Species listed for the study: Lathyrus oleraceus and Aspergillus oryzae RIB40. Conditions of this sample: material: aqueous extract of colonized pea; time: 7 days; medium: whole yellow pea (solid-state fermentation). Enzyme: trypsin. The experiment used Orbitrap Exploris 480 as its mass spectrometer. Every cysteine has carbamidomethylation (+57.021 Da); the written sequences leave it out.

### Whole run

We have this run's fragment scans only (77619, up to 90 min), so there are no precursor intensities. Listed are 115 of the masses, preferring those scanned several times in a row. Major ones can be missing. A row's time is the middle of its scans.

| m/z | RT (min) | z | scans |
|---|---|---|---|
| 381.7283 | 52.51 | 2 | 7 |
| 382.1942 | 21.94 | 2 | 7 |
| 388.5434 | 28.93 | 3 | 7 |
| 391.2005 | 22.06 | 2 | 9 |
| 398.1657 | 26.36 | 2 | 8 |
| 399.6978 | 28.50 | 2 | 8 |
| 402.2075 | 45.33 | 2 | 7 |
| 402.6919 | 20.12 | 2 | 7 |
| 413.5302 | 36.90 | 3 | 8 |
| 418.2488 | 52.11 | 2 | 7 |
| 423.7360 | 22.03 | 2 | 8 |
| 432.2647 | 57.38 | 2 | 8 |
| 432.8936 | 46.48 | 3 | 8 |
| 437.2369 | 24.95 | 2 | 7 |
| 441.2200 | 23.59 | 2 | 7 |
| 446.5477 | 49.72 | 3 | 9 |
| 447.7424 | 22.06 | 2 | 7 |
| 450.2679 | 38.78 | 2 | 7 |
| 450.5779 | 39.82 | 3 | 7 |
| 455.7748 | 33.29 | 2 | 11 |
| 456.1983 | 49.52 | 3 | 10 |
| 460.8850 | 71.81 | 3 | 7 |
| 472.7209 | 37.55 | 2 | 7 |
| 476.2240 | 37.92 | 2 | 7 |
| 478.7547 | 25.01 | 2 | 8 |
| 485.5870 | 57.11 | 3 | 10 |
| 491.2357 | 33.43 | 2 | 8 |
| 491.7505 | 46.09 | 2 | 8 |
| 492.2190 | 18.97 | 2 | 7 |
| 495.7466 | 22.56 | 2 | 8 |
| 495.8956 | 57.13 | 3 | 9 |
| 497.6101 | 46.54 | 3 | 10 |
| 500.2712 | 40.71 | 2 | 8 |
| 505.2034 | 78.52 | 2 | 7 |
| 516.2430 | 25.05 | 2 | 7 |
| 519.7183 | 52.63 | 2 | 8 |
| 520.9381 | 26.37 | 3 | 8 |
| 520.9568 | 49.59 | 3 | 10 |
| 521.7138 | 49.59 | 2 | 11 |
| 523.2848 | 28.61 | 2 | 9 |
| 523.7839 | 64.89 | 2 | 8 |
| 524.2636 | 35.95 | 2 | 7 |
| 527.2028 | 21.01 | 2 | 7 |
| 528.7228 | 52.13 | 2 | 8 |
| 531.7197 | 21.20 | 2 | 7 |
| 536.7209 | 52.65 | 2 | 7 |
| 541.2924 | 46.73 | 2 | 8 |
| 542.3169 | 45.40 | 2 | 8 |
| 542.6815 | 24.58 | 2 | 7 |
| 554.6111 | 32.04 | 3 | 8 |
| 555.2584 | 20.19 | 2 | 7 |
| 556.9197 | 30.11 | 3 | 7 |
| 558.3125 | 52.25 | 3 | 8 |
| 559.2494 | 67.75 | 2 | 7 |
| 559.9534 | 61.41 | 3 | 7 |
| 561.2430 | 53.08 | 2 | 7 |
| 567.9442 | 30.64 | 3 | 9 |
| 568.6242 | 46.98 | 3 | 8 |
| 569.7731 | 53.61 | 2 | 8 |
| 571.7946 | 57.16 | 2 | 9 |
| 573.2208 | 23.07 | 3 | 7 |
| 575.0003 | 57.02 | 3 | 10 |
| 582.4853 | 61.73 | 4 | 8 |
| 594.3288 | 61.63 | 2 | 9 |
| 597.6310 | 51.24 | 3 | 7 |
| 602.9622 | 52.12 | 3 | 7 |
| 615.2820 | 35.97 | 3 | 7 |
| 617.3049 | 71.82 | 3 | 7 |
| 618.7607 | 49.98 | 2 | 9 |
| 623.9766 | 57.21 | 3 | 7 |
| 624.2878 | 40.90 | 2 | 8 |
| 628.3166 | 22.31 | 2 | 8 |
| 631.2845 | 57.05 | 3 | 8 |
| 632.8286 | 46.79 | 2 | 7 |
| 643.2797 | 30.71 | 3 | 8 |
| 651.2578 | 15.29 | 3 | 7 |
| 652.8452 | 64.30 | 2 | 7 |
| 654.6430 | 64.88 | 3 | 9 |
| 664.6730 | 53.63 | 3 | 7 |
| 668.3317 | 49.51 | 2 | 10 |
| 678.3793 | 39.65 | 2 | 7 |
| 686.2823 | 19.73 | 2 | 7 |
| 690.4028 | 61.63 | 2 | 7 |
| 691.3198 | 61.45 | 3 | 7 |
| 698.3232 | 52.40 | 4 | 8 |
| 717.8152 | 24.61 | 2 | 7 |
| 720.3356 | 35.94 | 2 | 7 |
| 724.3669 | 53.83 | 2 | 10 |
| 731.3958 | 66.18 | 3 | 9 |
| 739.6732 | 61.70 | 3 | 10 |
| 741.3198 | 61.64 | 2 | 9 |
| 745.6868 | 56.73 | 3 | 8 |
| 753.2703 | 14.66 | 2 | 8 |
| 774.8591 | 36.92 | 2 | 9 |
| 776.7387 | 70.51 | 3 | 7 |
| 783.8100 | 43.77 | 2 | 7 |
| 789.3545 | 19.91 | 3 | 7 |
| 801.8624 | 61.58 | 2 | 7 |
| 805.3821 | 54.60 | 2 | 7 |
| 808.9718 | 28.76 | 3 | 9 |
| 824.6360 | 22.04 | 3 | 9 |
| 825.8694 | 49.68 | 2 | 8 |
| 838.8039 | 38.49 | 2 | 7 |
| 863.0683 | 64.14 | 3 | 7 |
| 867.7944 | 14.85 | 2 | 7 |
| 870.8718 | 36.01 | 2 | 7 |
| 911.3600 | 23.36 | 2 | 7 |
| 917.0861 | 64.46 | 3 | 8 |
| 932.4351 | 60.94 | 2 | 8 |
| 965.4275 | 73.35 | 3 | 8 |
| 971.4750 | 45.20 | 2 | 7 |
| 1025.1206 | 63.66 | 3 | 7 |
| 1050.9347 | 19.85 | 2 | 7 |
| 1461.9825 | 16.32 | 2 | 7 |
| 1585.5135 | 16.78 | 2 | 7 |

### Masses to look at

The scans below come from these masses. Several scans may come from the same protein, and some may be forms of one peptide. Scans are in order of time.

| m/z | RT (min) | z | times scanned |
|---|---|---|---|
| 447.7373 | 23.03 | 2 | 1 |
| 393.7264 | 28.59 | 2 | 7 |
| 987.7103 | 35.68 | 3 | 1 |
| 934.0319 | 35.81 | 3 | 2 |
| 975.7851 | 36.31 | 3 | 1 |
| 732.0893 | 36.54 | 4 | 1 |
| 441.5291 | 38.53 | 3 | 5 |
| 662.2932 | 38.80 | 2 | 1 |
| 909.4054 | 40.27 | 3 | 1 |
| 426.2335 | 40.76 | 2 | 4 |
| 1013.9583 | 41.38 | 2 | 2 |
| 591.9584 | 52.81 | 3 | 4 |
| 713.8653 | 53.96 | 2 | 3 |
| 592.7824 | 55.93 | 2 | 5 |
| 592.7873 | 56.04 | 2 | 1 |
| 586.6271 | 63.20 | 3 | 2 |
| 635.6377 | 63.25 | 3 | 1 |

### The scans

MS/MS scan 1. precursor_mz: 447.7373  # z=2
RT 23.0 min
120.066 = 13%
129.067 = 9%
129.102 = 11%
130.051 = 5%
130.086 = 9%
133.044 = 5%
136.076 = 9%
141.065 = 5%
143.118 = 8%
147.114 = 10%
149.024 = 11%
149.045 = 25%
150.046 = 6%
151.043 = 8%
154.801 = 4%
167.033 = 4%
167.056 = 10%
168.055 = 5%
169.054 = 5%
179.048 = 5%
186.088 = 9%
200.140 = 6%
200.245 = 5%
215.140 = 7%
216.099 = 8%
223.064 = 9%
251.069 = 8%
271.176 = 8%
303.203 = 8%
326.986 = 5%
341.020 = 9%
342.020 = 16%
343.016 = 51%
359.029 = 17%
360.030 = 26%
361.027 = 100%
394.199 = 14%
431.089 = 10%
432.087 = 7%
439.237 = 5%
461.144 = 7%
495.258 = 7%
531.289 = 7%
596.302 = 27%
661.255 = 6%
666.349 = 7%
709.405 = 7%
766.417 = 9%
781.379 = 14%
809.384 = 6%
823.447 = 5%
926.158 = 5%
Peak identities:
mz,ion
147.114,y1
495.258,y4
596.302,y5
766.417,y7
129.067,b2
186.088,b3
129.102,y1-H2O
130.086,y1-NH3
200.140,y2-H2O
136.076,imm Y
Top hit: AGGLTYNAK, probability 99%

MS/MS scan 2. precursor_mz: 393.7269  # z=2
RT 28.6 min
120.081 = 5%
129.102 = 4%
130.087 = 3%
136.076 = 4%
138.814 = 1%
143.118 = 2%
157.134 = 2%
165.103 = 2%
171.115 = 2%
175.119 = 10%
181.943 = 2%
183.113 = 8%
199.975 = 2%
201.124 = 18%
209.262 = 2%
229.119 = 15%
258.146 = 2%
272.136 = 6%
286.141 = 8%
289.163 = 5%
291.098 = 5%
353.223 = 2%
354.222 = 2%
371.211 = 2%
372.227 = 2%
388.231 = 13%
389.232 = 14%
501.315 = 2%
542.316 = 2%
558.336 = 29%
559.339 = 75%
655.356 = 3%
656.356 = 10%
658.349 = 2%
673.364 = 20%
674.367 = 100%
Peak identities:
mz,ion
175.119,y1
289.163,y2
388.231,y3
501.315,y4
558.336,y5
673.364,y6
229.119,b2
286.141,b3
272.136,y2-NH3
655.356,y6-H2O
201.124,a2
258.146,a3
Top hit: IDGLVNR, probability 99%

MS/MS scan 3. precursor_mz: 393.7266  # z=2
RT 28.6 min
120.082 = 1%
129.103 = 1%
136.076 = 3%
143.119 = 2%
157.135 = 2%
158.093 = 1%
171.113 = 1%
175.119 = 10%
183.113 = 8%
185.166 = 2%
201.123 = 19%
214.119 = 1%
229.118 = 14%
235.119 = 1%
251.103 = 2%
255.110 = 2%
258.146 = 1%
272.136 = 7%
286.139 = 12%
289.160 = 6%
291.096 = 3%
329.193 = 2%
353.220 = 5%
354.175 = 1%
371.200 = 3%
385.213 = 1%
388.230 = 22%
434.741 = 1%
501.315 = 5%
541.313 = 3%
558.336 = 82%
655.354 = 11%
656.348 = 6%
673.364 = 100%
Same precursor as scan 2 and at about the same time. The peaks in common include scan 2's b2, b3, y1, y2, y3, y4, y5 and y6.
Peak identities:
mz,ion
175.119,y1
289.160,y2
388.230,y3
501.315,y4
558.336,y5
673.364,y6
229.118,b2
286.139,b3
158.093,y1-NH3
272.136,y2-NH3
371.200,y3-NH3
541.313,y5-NH3
655.354,y6-H2O
201.123,a2
258.146,a3
385.213,precursor-NH3^2+
143.119,internal GL-CO
171.113,internal GL
214.119,internal VN
Top hit: IDGLVNR, probability 99%

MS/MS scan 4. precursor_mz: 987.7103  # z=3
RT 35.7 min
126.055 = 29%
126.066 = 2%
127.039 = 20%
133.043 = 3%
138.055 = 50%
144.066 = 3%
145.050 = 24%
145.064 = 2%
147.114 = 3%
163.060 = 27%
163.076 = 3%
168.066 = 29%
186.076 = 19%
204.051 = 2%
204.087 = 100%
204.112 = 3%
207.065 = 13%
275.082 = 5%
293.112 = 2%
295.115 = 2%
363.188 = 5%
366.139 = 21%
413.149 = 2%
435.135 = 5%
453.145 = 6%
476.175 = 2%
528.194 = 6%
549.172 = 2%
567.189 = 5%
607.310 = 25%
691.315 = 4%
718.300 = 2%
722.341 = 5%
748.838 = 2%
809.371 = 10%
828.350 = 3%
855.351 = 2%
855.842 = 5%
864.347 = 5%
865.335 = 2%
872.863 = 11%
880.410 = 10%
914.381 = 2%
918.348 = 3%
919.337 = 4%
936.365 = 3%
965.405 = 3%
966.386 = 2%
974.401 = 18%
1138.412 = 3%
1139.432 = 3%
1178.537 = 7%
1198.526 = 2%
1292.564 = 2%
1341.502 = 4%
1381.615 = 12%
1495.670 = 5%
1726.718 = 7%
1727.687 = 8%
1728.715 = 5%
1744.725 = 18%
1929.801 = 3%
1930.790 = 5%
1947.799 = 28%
Peak identities:
mz,ion
147.114,y1
363.188,y3
607.310,y5
722.341,y6
809.371,y7
880.410,y8
1178.537,y11
1292.564,y12
293.112,b2
453.145,b3
567.189,b4
936.365,b8
1138.412,b10
718.300,y13-NH3^2+
435.135,b3-H2O
549.172,b4-H2O
918.348,b8-H2O
919.337,b8-NH3
138.055,HexNAc fragment
144.066,HexNAc fragment
168.066,HexNAc-2H2O
186.076,HexNAc-H2O
204.087,HexNAc
366.139,HexHexNAc
528.194,Hex2HexNAc
872.863,Y0^2+
974.401,Y1^2+
1744.725,Y0
1947.799,Y1
275.082,internal CN
133.043,imm C(cam)
Top hit: EYCNPSN[Glycan:HexNAc2Hex5]ASDPFSEK, probability 90%

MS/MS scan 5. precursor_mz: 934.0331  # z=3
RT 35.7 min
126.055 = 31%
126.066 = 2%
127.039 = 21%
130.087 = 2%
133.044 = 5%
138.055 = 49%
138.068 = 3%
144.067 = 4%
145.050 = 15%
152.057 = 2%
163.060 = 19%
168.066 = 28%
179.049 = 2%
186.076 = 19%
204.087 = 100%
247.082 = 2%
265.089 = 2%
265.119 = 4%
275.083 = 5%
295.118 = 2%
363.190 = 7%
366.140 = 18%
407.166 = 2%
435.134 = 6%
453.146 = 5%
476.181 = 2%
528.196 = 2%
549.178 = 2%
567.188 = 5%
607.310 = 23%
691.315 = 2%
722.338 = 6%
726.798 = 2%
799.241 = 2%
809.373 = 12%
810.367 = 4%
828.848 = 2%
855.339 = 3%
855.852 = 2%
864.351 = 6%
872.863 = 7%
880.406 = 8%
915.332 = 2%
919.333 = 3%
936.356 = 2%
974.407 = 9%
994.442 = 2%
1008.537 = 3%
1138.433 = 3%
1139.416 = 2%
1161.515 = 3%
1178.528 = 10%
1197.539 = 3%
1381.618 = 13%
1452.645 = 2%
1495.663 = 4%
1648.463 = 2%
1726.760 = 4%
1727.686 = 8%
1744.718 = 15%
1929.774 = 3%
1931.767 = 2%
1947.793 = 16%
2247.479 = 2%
Peak identities:
mz,ion
363.190,y3
607.310,y5
722.338,y6
809.373,y7
880.406,y8
994.442,y9
1178.528,y11
726.798,y13^2+
453.146,b3
567.188,b4
936.356,b8
1138.433,b10
130.087,y1-NH3
1161.515,y11-NH3
435.134,b3-H2O
549.178,b4-H2O
919.333,b8-NH3
265.119,a2
138.055,HexNAc fragment
144.067,HexNAc fragment
168.066,HexNAc-2H2O
186.076,HexNAc-H2O
204.087,HexNAc
366.140,HexHexNAc
528.196,Hex2HexNAc
872.863,Y0^2+
974.407,Y1^2+
1744.718,Y0
1947.793,Y1
275.083,internal CN
133.044,imm C(cam)
Top hit: EYCNPSN[Glycan:HexNAc2Hex4]ASDPFSEK at M+1, probability 90%

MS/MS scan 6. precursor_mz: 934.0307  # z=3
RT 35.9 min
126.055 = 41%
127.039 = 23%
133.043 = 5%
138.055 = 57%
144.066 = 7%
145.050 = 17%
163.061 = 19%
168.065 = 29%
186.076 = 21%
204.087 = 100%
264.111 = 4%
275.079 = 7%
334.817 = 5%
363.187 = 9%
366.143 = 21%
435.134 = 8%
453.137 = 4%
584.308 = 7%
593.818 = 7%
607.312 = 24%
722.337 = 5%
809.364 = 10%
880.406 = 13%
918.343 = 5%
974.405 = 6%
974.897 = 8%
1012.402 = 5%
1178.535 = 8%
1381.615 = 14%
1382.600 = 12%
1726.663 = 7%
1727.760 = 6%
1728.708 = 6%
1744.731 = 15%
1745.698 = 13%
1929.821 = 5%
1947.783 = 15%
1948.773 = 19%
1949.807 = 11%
Peak identities:
mz,ion
363.187,y3
607.312,y5
722.337,y6
809.364,y7
880.406,y8
1178.535,y11
453.137,b3
435.134,b3-H2O
918.343,b8-H2O
138.055,HexNAc fragment
144.066,HexNAc fragment
168.065,HexNAc-2H2O
186.076,HexNAc-H2O
204.087,HexNAc
366.143,HexHexNAc
974.405,Y1^2+
1744.731,Y0
1947.783,Y1
275.079,internal CN
133.043,imm C(cam)
1948.773,Y1 isotope
Top hit: EYCNPSN[Glycan:HexNAc2Hex4]ASDPFSEK at M+1, probability 90%

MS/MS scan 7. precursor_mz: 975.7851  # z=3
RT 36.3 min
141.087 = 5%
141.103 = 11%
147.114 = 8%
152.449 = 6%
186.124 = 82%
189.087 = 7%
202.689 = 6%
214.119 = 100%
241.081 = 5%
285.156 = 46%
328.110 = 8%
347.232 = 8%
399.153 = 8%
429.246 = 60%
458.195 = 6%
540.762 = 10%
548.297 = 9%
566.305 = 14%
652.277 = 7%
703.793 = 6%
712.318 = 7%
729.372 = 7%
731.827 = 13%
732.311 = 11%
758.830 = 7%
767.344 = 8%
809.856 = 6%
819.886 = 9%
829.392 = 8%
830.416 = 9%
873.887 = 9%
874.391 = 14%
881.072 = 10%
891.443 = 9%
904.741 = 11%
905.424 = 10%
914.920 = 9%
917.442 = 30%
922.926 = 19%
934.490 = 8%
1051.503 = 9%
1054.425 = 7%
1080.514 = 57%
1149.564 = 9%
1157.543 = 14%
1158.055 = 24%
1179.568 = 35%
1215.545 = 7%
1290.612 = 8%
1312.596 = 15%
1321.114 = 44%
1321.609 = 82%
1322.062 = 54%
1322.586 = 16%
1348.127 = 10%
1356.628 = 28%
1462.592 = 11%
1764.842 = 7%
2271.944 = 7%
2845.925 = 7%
Peak identities:
mz,ion
147.114,y1
429.246,y4
566.305,y5
729.372,y6
830.416,y7
917.442,y8
1080.514,y9
540.762,y9^2+
1179.568,y10
1764.842,y16
1051.503,y19^2+
1157.543,y21^2+
1321.114,y24^2+
881.072,y24^3+
1356.628,y25^2+
214.119,b2
285.156,b3
809.856,b16^2+
873.887,b17^2+
1290.612,y11-NH3
874.391,y16-NH3^2+
1312.596,y24-NH3^2+
1348.127,y25-NH3^2+
914.920,b18-NH3^2+
186.124,a2
189.087,internal ST
399.153,internal APDD
1158.055,y21^2+ isotope
1321.609,y24^2+ isotope
Top hit: NVAPDDPDHSITGGNQQVYSTYHPNAK, probability 99%

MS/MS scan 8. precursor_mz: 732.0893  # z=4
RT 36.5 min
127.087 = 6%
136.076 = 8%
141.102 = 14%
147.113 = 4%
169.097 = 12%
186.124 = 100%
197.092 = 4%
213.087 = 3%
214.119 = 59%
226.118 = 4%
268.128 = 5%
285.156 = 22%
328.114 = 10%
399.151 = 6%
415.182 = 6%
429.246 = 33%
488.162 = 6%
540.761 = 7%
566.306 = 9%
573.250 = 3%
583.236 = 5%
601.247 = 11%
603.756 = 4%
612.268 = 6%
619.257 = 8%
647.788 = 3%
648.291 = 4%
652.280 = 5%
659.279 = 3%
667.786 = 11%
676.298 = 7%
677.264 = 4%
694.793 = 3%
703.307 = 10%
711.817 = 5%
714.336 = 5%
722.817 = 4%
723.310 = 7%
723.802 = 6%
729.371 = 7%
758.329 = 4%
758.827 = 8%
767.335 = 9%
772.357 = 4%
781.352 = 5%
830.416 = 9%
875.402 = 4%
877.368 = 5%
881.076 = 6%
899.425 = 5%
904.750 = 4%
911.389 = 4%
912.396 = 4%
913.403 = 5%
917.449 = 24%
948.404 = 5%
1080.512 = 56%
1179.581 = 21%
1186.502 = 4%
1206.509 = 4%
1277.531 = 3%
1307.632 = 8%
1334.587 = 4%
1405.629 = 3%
The same neutral mass as scan 7, in a different charge state and at about the same time. Recurring here: that scan's y5, y6, y7, y8, y9, y9^2+, y10 and y24^3+.
Peak identities:
mz,ion
147.113,y1
429.246,y4
566.306,y5
729.371,y6
830.416,y7
917.449,y8
1080.512,y9
540.761,y9^2+
1179.581,y10
1307.632,y11
881.076,y24^3+
904.750,y25^3+
214.119,b2
285.156,b3
612.268,b6
197.092,b2-NH3
268.128,b3-NH3
186.124,a2
141.102,internal AP-CO
169.097,internal AP
213.087,internal PD
328.114,internal PDD
399.151,internal APDD
136.076,imm Y
Top hit: NVAPDDPDHSITGGNQQVYSTYHPNAK, probability 90%

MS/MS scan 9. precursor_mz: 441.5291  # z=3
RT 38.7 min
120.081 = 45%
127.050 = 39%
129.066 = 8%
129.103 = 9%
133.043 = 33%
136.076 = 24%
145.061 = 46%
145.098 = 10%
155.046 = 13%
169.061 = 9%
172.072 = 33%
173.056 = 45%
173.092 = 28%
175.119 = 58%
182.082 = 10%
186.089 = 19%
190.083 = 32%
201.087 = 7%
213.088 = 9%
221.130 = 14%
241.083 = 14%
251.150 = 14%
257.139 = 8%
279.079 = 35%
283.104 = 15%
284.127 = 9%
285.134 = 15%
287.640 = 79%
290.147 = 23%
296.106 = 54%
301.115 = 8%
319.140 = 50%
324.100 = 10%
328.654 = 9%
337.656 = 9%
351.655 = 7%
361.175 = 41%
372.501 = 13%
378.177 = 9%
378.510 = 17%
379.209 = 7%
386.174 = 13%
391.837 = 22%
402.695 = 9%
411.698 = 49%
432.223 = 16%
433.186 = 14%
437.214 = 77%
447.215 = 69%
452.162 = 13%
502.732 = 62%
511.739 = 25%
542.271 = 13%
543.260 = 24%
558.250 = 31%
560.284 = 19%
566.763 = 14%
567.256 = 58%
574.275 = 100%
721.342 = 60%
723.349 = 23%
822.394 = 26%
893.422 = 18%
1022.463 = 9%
Peak identities:
mz,ion
175.119,y1
290.147,y2
437.214,y3
574.275,y4
287.640,y4^2+
721.342,y5
361.175,y5^2+
822.394,y6
411.698,y6^2+
893.422,y7
447.215,y7^2+
1022.463,y8
511.739,y8^2+
173.056,b2
301.115,b3
402.695,y6-H2O^2+
502.732,y8-H2O^2+
566.763,y9-H2O^2+
567.256,y9-NH3^2+
155.046,b2-H2O
283.104,b3-H2O
145.061,a2
145.098,internal AT-CO
173.092,internal AT
186.089,internal GQ
201.087,internal EA
257.139,internal FH-CO
285.134,internal FH
120.081,imm F
Top hit: DGQEATFHFDR, probability 99%

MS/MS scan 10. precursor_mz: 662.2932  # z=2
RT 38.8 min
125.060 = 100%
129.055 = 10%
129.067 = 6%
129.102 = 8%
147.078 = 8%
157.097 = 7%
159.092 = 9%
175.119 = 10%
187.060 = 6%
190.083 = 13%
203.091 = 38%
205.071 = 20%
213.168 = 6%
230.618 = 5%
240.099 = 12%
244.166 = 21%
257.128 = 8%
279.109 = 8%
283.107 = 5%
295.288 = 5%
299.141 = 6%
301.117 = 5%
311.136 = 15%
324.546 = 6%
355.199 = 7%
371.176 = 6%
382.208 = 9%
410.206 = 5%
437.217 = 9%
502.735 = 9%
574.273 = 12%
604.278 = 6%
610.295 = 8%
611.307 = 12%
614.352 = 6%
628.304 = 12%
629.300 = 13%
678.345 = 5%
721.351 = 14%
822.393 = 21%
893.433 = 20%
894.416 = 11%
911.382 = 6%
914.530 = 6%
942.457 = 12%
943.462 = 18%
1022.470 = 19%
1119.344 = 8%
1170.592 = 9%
Peak identities:
mz,ion
175.119,y1
437.217,y3
574.273,y4
721.351,y5
822.393,y6
893.433,y7
1022.470,y8
604.278,y10^2+
301.117,b3
502.735,y8-H2O^2+
283.107,b3-H2O
Top hit: DGQEATFHFDR at M+1, probability 99%

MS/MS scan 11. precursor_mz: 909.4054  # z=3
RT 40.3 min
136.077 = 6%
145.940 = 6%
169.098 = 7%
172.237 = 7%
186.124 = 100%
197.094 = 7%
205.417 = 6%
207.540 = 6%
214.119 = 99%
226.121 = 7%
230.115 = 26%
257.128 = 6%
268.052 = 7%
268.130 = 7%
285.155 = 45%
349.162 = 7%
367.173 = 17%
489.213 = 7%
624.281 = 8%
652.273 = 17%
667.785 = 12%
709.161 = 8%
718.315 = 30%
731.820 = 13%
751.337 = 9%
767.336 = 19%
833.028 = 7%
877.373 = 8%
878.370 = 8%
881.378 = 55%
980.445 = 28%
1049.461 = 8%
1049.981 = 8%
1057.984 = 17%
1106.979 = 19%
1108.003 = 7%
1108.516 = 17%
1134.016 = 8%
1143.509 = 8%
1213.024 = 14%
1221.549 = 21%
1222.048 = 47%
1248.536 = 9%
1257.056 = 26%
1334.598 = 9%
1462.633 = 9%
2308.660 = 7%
Relative to scan 8, this peptide measures about 199.13 Da lighter. Shared peaks include scan 8's b2 and b3. Moved by the same mass: that scan's y4 to 230.115 (y2 here), y5 to 367.173 (y3 here), y8 to 718.315 (y6 here), y9 to 881.378 (y7 here), y10 to 980.445 (y8 here).
Peak identities:
mz,ion
230.115,y2
367.173,y3
718.315,y6
881.378,y7
980.445,y8
1108.516,y9
1057.984,y19^2+
1221.549,y22^2+
1257.056,y23^2+
214.119,b2
285.155,b3
349.162,y3-H2O
1049.461,y19-NH3^2+
1106.979,y20-NH3^2+
1213.024,y22-NH3^2+
1248.536,y23-NH3^2+
197.094,b2-NH3
268.130,b3-NH3
1143.509,b11-H2O
186.124,a2
169.098,internal AP
489.213,internal STYH
136.077,imm Y
1222.048,y22^2+ isotope
Top hit: NVAPDDPDHSITGGNQQVYSTYHPN, probability 90%

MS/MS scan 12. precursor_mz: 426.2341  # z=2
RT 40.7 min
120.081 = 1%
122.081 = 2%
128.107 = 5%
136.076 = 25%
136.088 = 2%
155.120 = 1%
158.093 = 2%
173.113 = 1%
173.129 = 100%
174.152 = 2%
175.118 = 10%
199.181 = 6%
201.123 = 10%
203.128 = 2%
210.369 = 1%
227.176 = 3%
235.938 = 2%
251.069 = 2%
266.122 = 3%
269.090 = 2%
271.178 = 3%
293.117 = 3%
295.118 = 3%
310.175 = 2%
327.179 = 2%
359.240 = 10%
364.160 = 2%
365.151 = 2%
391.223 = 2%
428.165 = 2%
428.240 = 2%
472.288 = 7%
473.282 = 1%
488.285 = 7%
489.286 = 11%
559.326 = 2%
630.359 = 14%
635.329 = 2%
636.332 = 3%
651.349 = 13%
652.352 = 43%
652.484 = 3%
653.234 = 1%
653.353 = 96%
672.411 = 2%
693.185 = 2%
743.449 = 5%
Peak identities:
mz,ion
175.118,y1
359.240,y3
488.285,y4
651.349,y5
201.123,b2
158.093,y1-NH3
271.178,y2-NH3
173.129,a2
136.076,imm Y
Top hit: SIYEALR, probability 90%

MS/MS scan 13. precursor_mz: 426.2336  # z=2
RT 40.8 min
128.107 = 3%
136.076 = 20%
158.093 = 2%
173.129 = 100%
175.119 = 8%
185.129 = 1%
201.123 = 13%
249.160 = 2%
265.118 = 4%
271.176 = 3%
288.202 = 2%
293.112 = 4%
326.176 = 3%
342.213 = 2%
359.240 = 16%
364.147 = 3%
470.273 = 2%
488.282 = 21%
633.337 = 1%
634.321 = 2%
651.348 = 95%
The same precursor as scan 12 and at about the same time. The peaks in common include that scan's b2, y1, y3, y4 and y5.
Peak identities:
mz,ion
175.119,y1
288.202,y2
359.240,y3
488.282,y4
651.348,y5
326.176,y5^2+
201.123,b2
158.093,y1-NH3
271.176,y2-NH3
342.213,y3-NH3
470.273,y4-H2O
633.337,y5-H2O
634.321,y5-NH3
173.129,a2
185.129,internal AL
265.118,internal YE-CO
293.112,internal YE
364.147,internal YEA
136.076,imm Y
Top hit: SIYEALR, probability 95%

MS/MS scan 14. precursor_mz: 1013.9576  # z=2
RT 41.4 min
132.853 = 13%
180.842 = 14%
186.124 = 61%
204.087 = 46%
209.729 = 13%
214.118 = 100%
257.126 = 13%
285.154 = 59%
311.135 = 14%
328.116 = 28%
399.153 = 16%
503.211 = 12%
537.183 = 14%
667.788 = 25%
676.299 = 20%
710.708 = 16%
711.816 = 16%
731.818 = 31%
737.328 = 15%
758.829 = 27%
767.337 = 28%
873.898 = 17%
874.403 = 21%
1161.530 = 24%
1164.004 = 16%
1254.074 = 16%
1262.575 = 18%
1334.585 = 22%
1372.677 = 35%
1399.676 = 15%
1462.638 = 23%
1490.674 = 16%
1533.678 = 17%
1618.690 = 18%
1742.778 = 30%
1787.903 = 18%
Compared with scan 7, the neutral mass is about 898.43 Da lighter. The peaks in common include that scan's b2, b3 and b17^2+.
Peak identities:
mz,ion
1742.778,y16
214.118,b2
285.154,b3
1161.530,b11
1262.575,b12
1490.674,b15
1618.690,b16
873.898,b17^2+
737.328,b15-NH3^2+
186.124,a2
257.126,internal QQ
328.116,internal PDD
399.153,internal APDD
874.403,b17^2+ isotope
Top hit: NVAPDDPDHSITGGNQQVY, probability 90%

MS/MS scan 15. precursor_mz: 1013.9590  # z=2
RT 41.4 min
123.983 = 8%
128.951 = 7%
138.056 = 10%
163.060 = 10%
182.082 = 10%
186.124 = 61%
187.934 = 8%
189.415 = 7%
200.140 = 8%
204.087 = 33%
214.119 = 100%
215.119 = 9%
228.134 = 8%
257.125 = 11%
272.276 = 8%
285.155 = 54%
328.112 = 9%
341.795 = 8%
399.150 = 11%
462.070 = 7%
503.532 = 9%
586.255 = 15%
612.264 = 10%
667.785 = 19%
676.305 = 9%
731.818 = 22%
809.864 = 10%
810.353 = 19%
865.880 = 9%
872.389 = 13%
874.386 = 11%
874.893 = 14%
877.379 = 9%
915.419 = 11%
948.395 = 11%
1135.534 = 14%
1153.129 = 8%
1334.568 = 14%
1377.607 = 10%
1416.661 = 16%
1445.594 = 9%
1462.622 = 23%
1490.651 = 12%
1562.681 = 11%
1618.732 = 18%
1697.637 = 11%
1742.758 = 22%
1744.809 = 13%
Same precursor as scan 14 and at about the same time. The peaks in common include scan 14's b2, b3, b15 and y16.
Peak identities:
mz,ion
182.082,y1
1742.758,y16
214.119,b2
285.155,b3
612.264,b6
1490.651,b15
1618.732,b16
809.864,b16^2+
186.124,a2
328.112,internal PDD
399.150,internal APDD
Top hit: NVAPDDPDHSITGGNQQVY, probability 80%

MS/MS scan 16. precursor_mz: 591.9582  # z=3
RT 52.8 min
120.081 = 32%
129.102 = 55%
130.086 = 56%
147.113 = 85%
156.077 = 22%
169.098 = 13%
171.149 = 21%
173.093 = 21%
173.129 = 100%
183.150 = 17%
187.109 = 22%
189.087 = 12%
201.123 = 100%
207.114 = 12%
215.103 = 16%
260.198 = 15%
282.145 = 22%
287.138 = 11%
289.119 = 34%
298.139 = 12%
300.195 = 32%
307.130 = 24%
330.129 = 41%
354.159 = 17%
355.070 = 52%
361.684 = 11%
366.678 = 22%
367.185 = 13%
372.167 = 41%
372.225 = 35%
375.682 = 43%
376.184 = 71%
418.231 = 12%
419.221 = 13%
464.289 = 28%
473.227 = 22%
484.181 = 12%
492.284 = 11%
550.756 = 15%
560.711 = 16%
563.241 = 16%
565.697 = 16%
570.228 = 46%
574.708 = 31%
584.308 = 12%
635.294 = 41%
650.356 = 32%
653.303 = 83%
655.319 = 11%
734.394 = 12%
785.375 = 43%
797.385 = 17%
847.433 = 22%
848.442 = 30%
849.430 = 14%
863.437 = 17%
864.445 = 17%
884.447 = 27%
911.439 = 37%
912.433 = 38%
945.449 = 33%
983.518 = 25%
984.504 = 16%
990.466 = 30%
Peak identities:
mz,ion
147.113,y1
260.198,y2
464.289,y4
650.356,y6
797.385,y7
911.439,y8
372.167,b3
653.303,b6
375.682,b7^2+
863.437,b8
129.102,y1-H2O
130.086,y1-NH3
847.433,y8-CH4SO
354.159,b3-H2O
635.294,b6-H2O
366.678,b7-H2O^2+
207.114,a2
282.145,internal PPS
492.284,internal PPSPI
120.081,imm F
864.445,b8 isotope
Top hit: SFHPPSPINM[Oxidation]GEGFIK, probability 99%

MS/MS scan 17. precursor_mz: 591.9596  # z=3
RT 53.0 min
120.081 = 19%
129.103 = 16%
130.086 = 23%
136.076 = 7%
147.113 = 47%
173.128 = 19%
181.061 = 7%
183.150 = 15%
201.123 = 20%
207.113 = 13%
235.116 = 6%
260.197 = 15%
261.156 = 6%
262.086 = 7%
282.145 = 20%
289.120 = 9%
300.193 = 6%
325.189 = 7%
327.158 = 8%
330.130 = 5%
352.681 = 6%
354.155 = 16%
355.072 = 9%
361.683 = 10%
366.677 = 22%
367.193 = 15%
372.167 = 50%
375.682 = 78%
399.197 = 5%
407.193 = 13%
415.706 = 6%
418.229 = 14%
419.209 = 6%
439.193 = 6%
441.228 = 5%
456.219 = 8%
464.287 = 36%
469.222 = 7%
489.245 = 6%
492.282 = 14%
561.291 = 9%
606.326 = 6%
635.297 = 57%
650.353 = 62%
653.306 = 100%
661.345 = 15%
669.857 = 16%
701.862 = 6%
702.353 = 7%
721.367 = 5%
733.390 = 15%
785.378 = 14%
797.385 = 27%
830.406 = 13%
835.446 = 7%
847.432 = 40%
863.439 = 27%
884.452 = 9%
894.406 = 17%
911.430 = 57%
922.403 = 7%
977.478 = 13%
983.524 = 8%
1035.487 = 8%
Same precursor as scan 16 and at about the same time. Recurring here: scan 16's b7^2+, b8, y1, y2, y4, y6, y7 and y8.
Peak identities:
mz,ion
147.113,y1
260.197,y2
464.287,y4
650.353,y6
797.385,y7
399.197,y7^2+
911.430,y8
456.219,y8^2+
561.291,y10^2+
701.862,y13^2+
372.167,b3
469.222,b4
235.116,b4^2+
653.306,b6
327.158,b6^2+
375.682,b7^2+
863.439,b8
977.478,b9
489.245,b9^2+
129.103,y1-H2O
130.086,y1-NH3
733.390,y7-CH4SO
847.432,y8-CH4SO
894.406,y8-NH3
669.857,y13-CH4SO^2+
354.155,b3-H2O
635.297,b6-H2O
366.677,b7-H2O^2+
207.113,a2
441.228,a4
835.446,a8
262.086,internal NM[Oxidation]
282.145,internal PPS
325.189,internal PIN
492.282,internal PPSPI
606.326,internal PPSPIN
120.081,imm F
Top hit: SFHPPSPINM[Oxidation]GEGFIK, probability 99%

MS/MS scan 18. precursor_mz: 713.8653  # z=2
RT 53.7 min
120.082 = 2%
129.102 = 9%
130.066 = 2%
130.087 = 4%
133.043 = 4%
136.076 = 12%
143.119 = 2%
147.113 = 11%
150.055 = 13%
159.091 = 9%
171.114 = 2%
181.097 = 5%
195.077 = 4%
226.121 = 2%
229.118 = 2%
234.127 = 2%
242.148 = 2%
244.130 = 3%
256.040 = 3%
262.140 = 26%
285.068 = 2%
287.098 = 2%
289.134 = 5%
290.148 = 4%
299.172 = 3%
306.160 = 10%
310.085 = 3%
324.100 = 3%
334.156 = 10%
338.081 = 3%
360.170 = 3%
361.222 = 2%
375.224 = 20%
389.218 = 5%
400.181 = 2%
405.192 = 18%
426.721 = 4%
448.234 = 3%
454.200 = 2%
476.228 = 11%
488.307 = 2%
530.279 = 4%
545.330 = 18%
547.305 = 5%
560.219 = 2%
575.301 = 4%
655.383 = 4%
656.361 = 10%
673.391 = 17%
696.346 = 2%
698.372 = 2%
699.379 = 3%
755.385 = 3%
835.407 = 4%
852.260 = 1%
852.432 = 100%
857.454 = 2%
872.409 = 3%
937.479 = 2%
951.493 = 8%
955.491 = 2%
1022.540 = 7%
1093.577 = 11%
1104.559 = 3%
Peak identities:
mz,ion
698.372,y6
755.385,y7
852.432,y8
426.721,y8^2+
951.493,y9
1022.540,y10
1093.577,y11
334.156,b2
405.192,b3
476.228,b4
575.301,b5
835.407,y8-NH3
306.160,a2
448.234,a4
547.305,a5
143.119,internal AV-CO
171.114,internal AV
290.148,internal FAA
389.218,internal FAAV
120.082,imm F
159.091,imm W
Top hit: WFAAVPGPTNPNR, probability 98%

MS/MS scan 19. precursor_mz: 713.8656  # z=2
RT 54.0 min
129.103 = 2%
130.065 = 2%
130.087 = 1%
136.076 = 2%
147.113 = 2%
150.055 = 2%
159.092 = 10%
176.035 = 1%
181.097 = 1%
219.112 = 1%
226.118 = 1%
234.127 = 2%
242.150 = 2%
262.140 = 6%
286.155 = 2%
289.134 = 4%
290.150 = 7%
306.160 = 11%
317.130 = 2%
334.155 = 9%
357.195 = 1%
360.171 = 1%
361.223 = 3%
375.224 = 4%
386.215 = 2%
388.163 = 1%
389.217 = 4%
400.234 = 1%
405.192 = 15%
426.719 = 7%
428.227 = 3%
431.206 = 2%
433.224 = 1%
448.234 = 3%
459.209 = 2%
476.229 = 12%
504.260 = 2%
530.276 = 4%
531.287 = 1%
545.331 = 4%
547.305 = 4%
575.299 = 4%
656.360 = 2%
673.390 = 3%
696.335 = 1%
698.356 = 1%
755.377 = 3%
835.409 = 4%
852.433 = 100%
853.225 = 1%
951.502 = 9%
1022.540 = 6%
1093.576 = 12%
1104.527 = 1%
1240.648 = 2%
Same precursor as scan 18 and at about the same time. Recurring here: scan 18's b5, y6, y7, y8, y8^2+, y9, y10 and y11.
Peak identities:
mz,ion
386.215,y3
698.356,y6
755.377,y7
852.433,y8
426.719,y8^2+
951.502,y9
1022.540,y10
1093.576,y11
1240.648,y12
334.155,b2
405.192,b3
476.229,b4
575.299,b5
835.409,y8-NH3
306.160,a2
448.234,a4
547.305,a5
219.112,internal FA
242.150,internal AAV
290.150,internal FAA
389.217,internal FAAV
159.092,imm W
Top hit: WFAAVPGPTNPNR, probability 99%

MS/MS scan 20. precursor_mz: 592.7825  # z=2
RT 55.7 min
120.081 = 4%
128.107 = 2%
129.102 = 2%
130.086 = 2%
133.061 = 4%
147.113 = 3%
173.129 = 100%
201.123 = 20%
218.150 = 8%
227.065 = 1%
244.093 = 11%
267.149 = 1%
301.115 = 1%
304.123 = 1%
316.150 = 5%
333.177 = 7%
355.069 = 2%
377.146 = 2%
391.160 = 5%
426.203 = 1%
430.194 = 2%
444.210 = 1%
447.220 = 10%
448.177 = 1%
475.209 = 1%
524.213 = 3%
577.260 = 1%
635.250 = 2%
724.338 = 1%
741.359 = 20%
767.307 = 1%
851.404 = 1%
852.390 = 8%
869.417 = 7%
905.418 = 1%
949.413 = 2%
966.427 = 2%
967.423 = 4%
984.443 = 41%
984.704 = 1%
Peak identities:
mz,ion
147.113,y1
218.150,y2
333.177,y3
447.220,y4
741.359,y6
869.417,y7
984.443,y8
201.123,b2
316.150,b3
444.210,b4
852.390,b7
967.423,b8
129.102,y1-H2O
130.086,y1-NH3
430.194,y4-NH3
577.260,y5-NH3
851.404,y7-H2O
966.427,y8-H2O
426.203,b4-H2O
949.413,b8-H2O
173.129,a2
244.093,internal DQ
301.115,internal NDA
377.146,internal FND
391.160,internal DQF
524.213,internal FFND
120.081,imm F
Top hit: SIDQFFNDAK, probability 99%

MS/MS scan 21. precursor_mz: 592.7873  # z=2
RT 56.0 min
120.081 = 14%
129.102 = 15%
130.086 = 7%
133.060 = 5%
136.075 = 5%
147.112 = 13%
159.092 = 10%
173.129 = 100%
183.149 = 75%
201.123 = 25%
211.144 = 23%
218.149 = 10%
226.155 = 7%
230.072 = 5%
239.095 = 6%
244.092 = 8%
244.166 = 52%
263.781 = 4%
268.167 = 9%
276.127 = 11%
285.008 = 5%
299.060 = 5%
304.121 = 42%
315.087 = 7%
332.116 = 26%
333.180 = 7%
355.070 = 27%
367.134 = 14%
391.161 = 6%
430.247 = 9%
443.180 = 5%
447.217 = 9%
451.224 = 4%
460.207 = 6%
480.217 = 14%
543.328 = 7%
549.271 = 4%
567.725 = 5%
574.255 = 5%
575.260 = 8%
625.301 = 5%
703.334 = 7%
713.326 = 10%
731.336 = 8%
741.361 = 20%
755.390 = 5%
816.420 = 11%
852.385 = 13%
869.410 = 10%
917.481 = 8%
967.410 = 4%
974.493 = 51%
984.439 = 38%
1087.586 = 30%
Same precursor as scan 20 and at about the same time. Recurring here: that scan's b8, y1, y2, y3, y4, y6, y7 and y8.
Peak identities:
mz,ion
147.112,y1
218.149,y2
333.180,y3
447.217,y4
741.361,y6
869.410,y7
984.439,y8
549.271,y9^2+
201.123,b2
852.385,b7
967.410,b8
129.102,y1-H2O
130.086,y1-NH3
574.255,b5-NH3
173.129,a2
391.161,internal DQF
120.081,imm F
Top hit: SIDQFFNDAK, probability 90%

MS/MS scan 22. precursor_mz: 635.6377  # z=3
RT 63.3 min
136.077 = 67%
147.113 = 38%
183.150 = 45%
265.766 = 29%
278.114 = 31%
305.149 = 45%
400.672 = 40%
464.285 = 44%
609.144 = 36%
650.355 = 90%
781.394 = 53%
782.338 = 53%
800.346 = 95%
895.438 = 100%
Compared with scan 17, the neutral mass is about 131.03 Da heavier. Shared peaks include scan 17's y1, y4 and y6.
Peak identities:
mz,ion
147.113,y1
464.285,y4
650.355,y6
781.394,y7
895.438,y8
800.346,b7
400.672,b7^2+
782.338,b7-H2O
Top hit: M[Oxidation]SFHPPSPINMGEGFIK, probability 85%

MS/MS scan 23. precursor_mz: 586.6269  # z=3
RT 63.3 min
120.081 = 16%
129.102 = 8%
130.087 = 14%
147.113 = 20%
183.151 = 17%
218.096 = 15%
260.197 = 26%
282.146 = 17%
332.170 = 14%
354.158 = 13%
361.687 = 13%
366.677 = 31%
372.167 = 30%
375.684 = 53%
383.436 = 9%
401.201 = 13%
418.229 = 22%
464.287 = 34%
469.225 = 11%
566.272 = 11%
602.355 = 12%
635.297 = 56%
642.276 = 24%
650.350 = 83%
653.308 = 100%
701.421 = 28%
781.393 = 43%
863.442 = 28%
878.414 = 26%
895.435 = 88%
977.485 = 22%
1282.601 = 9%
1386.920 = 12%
Compared with scan 16, this peptide measures about 15.99 Da lighter. The peaks in common include scan 16's b3, b6, b7^2+, b8, y1, y2, y4 and y6. Shifted by that mass: scan 16's y7 to 781.393, y8 to 895.435.
Peak identities:
mz,ion
147.113,y1
260.197,y2
464.287,y4
650.350,y6
781.393,y7
895.435,y8
372.167,b3
469.225,b4
566.272,b5
653.308,b6
375.684,b7^2+
863.442,b8
977.485,b9
129.102,y1-H2O
130.087,y1-NH3
878.414,y8-NH3
354.158,b3-H2O
635.297,b6-H2O
366.677,b7-H2O^2+
282.146,internal PPS
332.170,internal HPP
120.081,imm F
Top hit: SFHPPSPINMGEGFIK, probability 99%

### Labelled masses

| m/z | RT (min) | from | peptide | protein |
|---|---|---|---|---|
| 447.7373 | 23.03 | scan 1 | AGGLTYNAK | DNA, SC103 (Q2TYX2) |
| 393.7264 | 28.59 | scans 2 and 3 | IDGLVNR | DNA, SC103 (Q2TYX2) |
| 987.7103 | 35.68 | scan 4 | EYCNPSN[Glycan:HexNAc2Hex5]ASDPFSEK | DNA, SC103 (Q2TYX2) |
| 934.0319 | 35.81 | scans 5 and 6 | EYCNPSN[Glycan:HexNAc2Hex4]ASDPFSEK at M+1 | DNA, SC103 (Q2TYX2) |
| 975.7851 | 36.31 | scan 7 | NVAPDDPDHSITGGNQQVYSTYHPNAK | DNA, SC103 (Q2TYX2) |
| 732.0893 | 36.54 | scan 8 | NVAPDDPDHSITGGNQQVYSTYHPNAK | DNA, SC103 (Q2TYX2) |
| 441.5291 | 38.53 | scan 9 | DGQEATFHFDR | DNA, SC103 (Q2TYX2) |
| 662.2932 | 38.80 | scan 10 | DGQEATFHFDR at M+1 | DNA, SC103 (Q2TYX2) |
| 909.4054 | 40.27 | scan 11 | NVAPDDPDHSITGGNQQVYSTYHPN | DNA, SC103 (Q2TYX2) |
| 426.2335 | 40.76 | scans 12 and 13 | SIYEALR | DNA, SC103 (Q2TYX2) |
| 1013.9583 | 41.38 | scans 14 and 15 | NVAPDDPDHSITGGNQQVY | DNA, SC103 (Q2TYX2) |
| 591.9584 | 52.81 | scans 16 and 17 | SFHPPSPINM[Oxidation]GEGFIK | DNA, SC103 (Q2TYX2) |
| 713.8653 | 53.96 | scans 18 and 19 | WFAAVPGPTNPNR | DNA, SC103 (Q2TYX2) |
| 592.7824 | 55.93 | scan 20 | SIDQFFNDAK | DNA, SC103 (Q2TYX2) |
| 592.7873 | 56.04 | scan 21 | SIDQFFNDAK | DNA, SC103 (Q2TYX2) |
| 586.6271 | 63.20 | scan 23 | SFHPPSPINMGEGFIK | DNA, SC103 (Q2TYX2) |
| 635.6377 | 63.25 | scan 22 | M[Oxidation]SFHPPSPINMGEGFIK | DNA, SC103 (Q2TYX2) |

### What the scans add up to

- Scans 1, 2, 3, 4, 5, 6, 7, 8, 9, 10, 11, 12, 13, 14, 16, 17, 18, 19, 20, 21, 22 and 23: 12 peptides of DNA, SC103 (AO090103000073, Q2TYX2). These scans cover residues 119-149, 158-184, 238-250, 320-329, 336-359 and 403-413 of its 492 residues. Scan 15 may belong here too.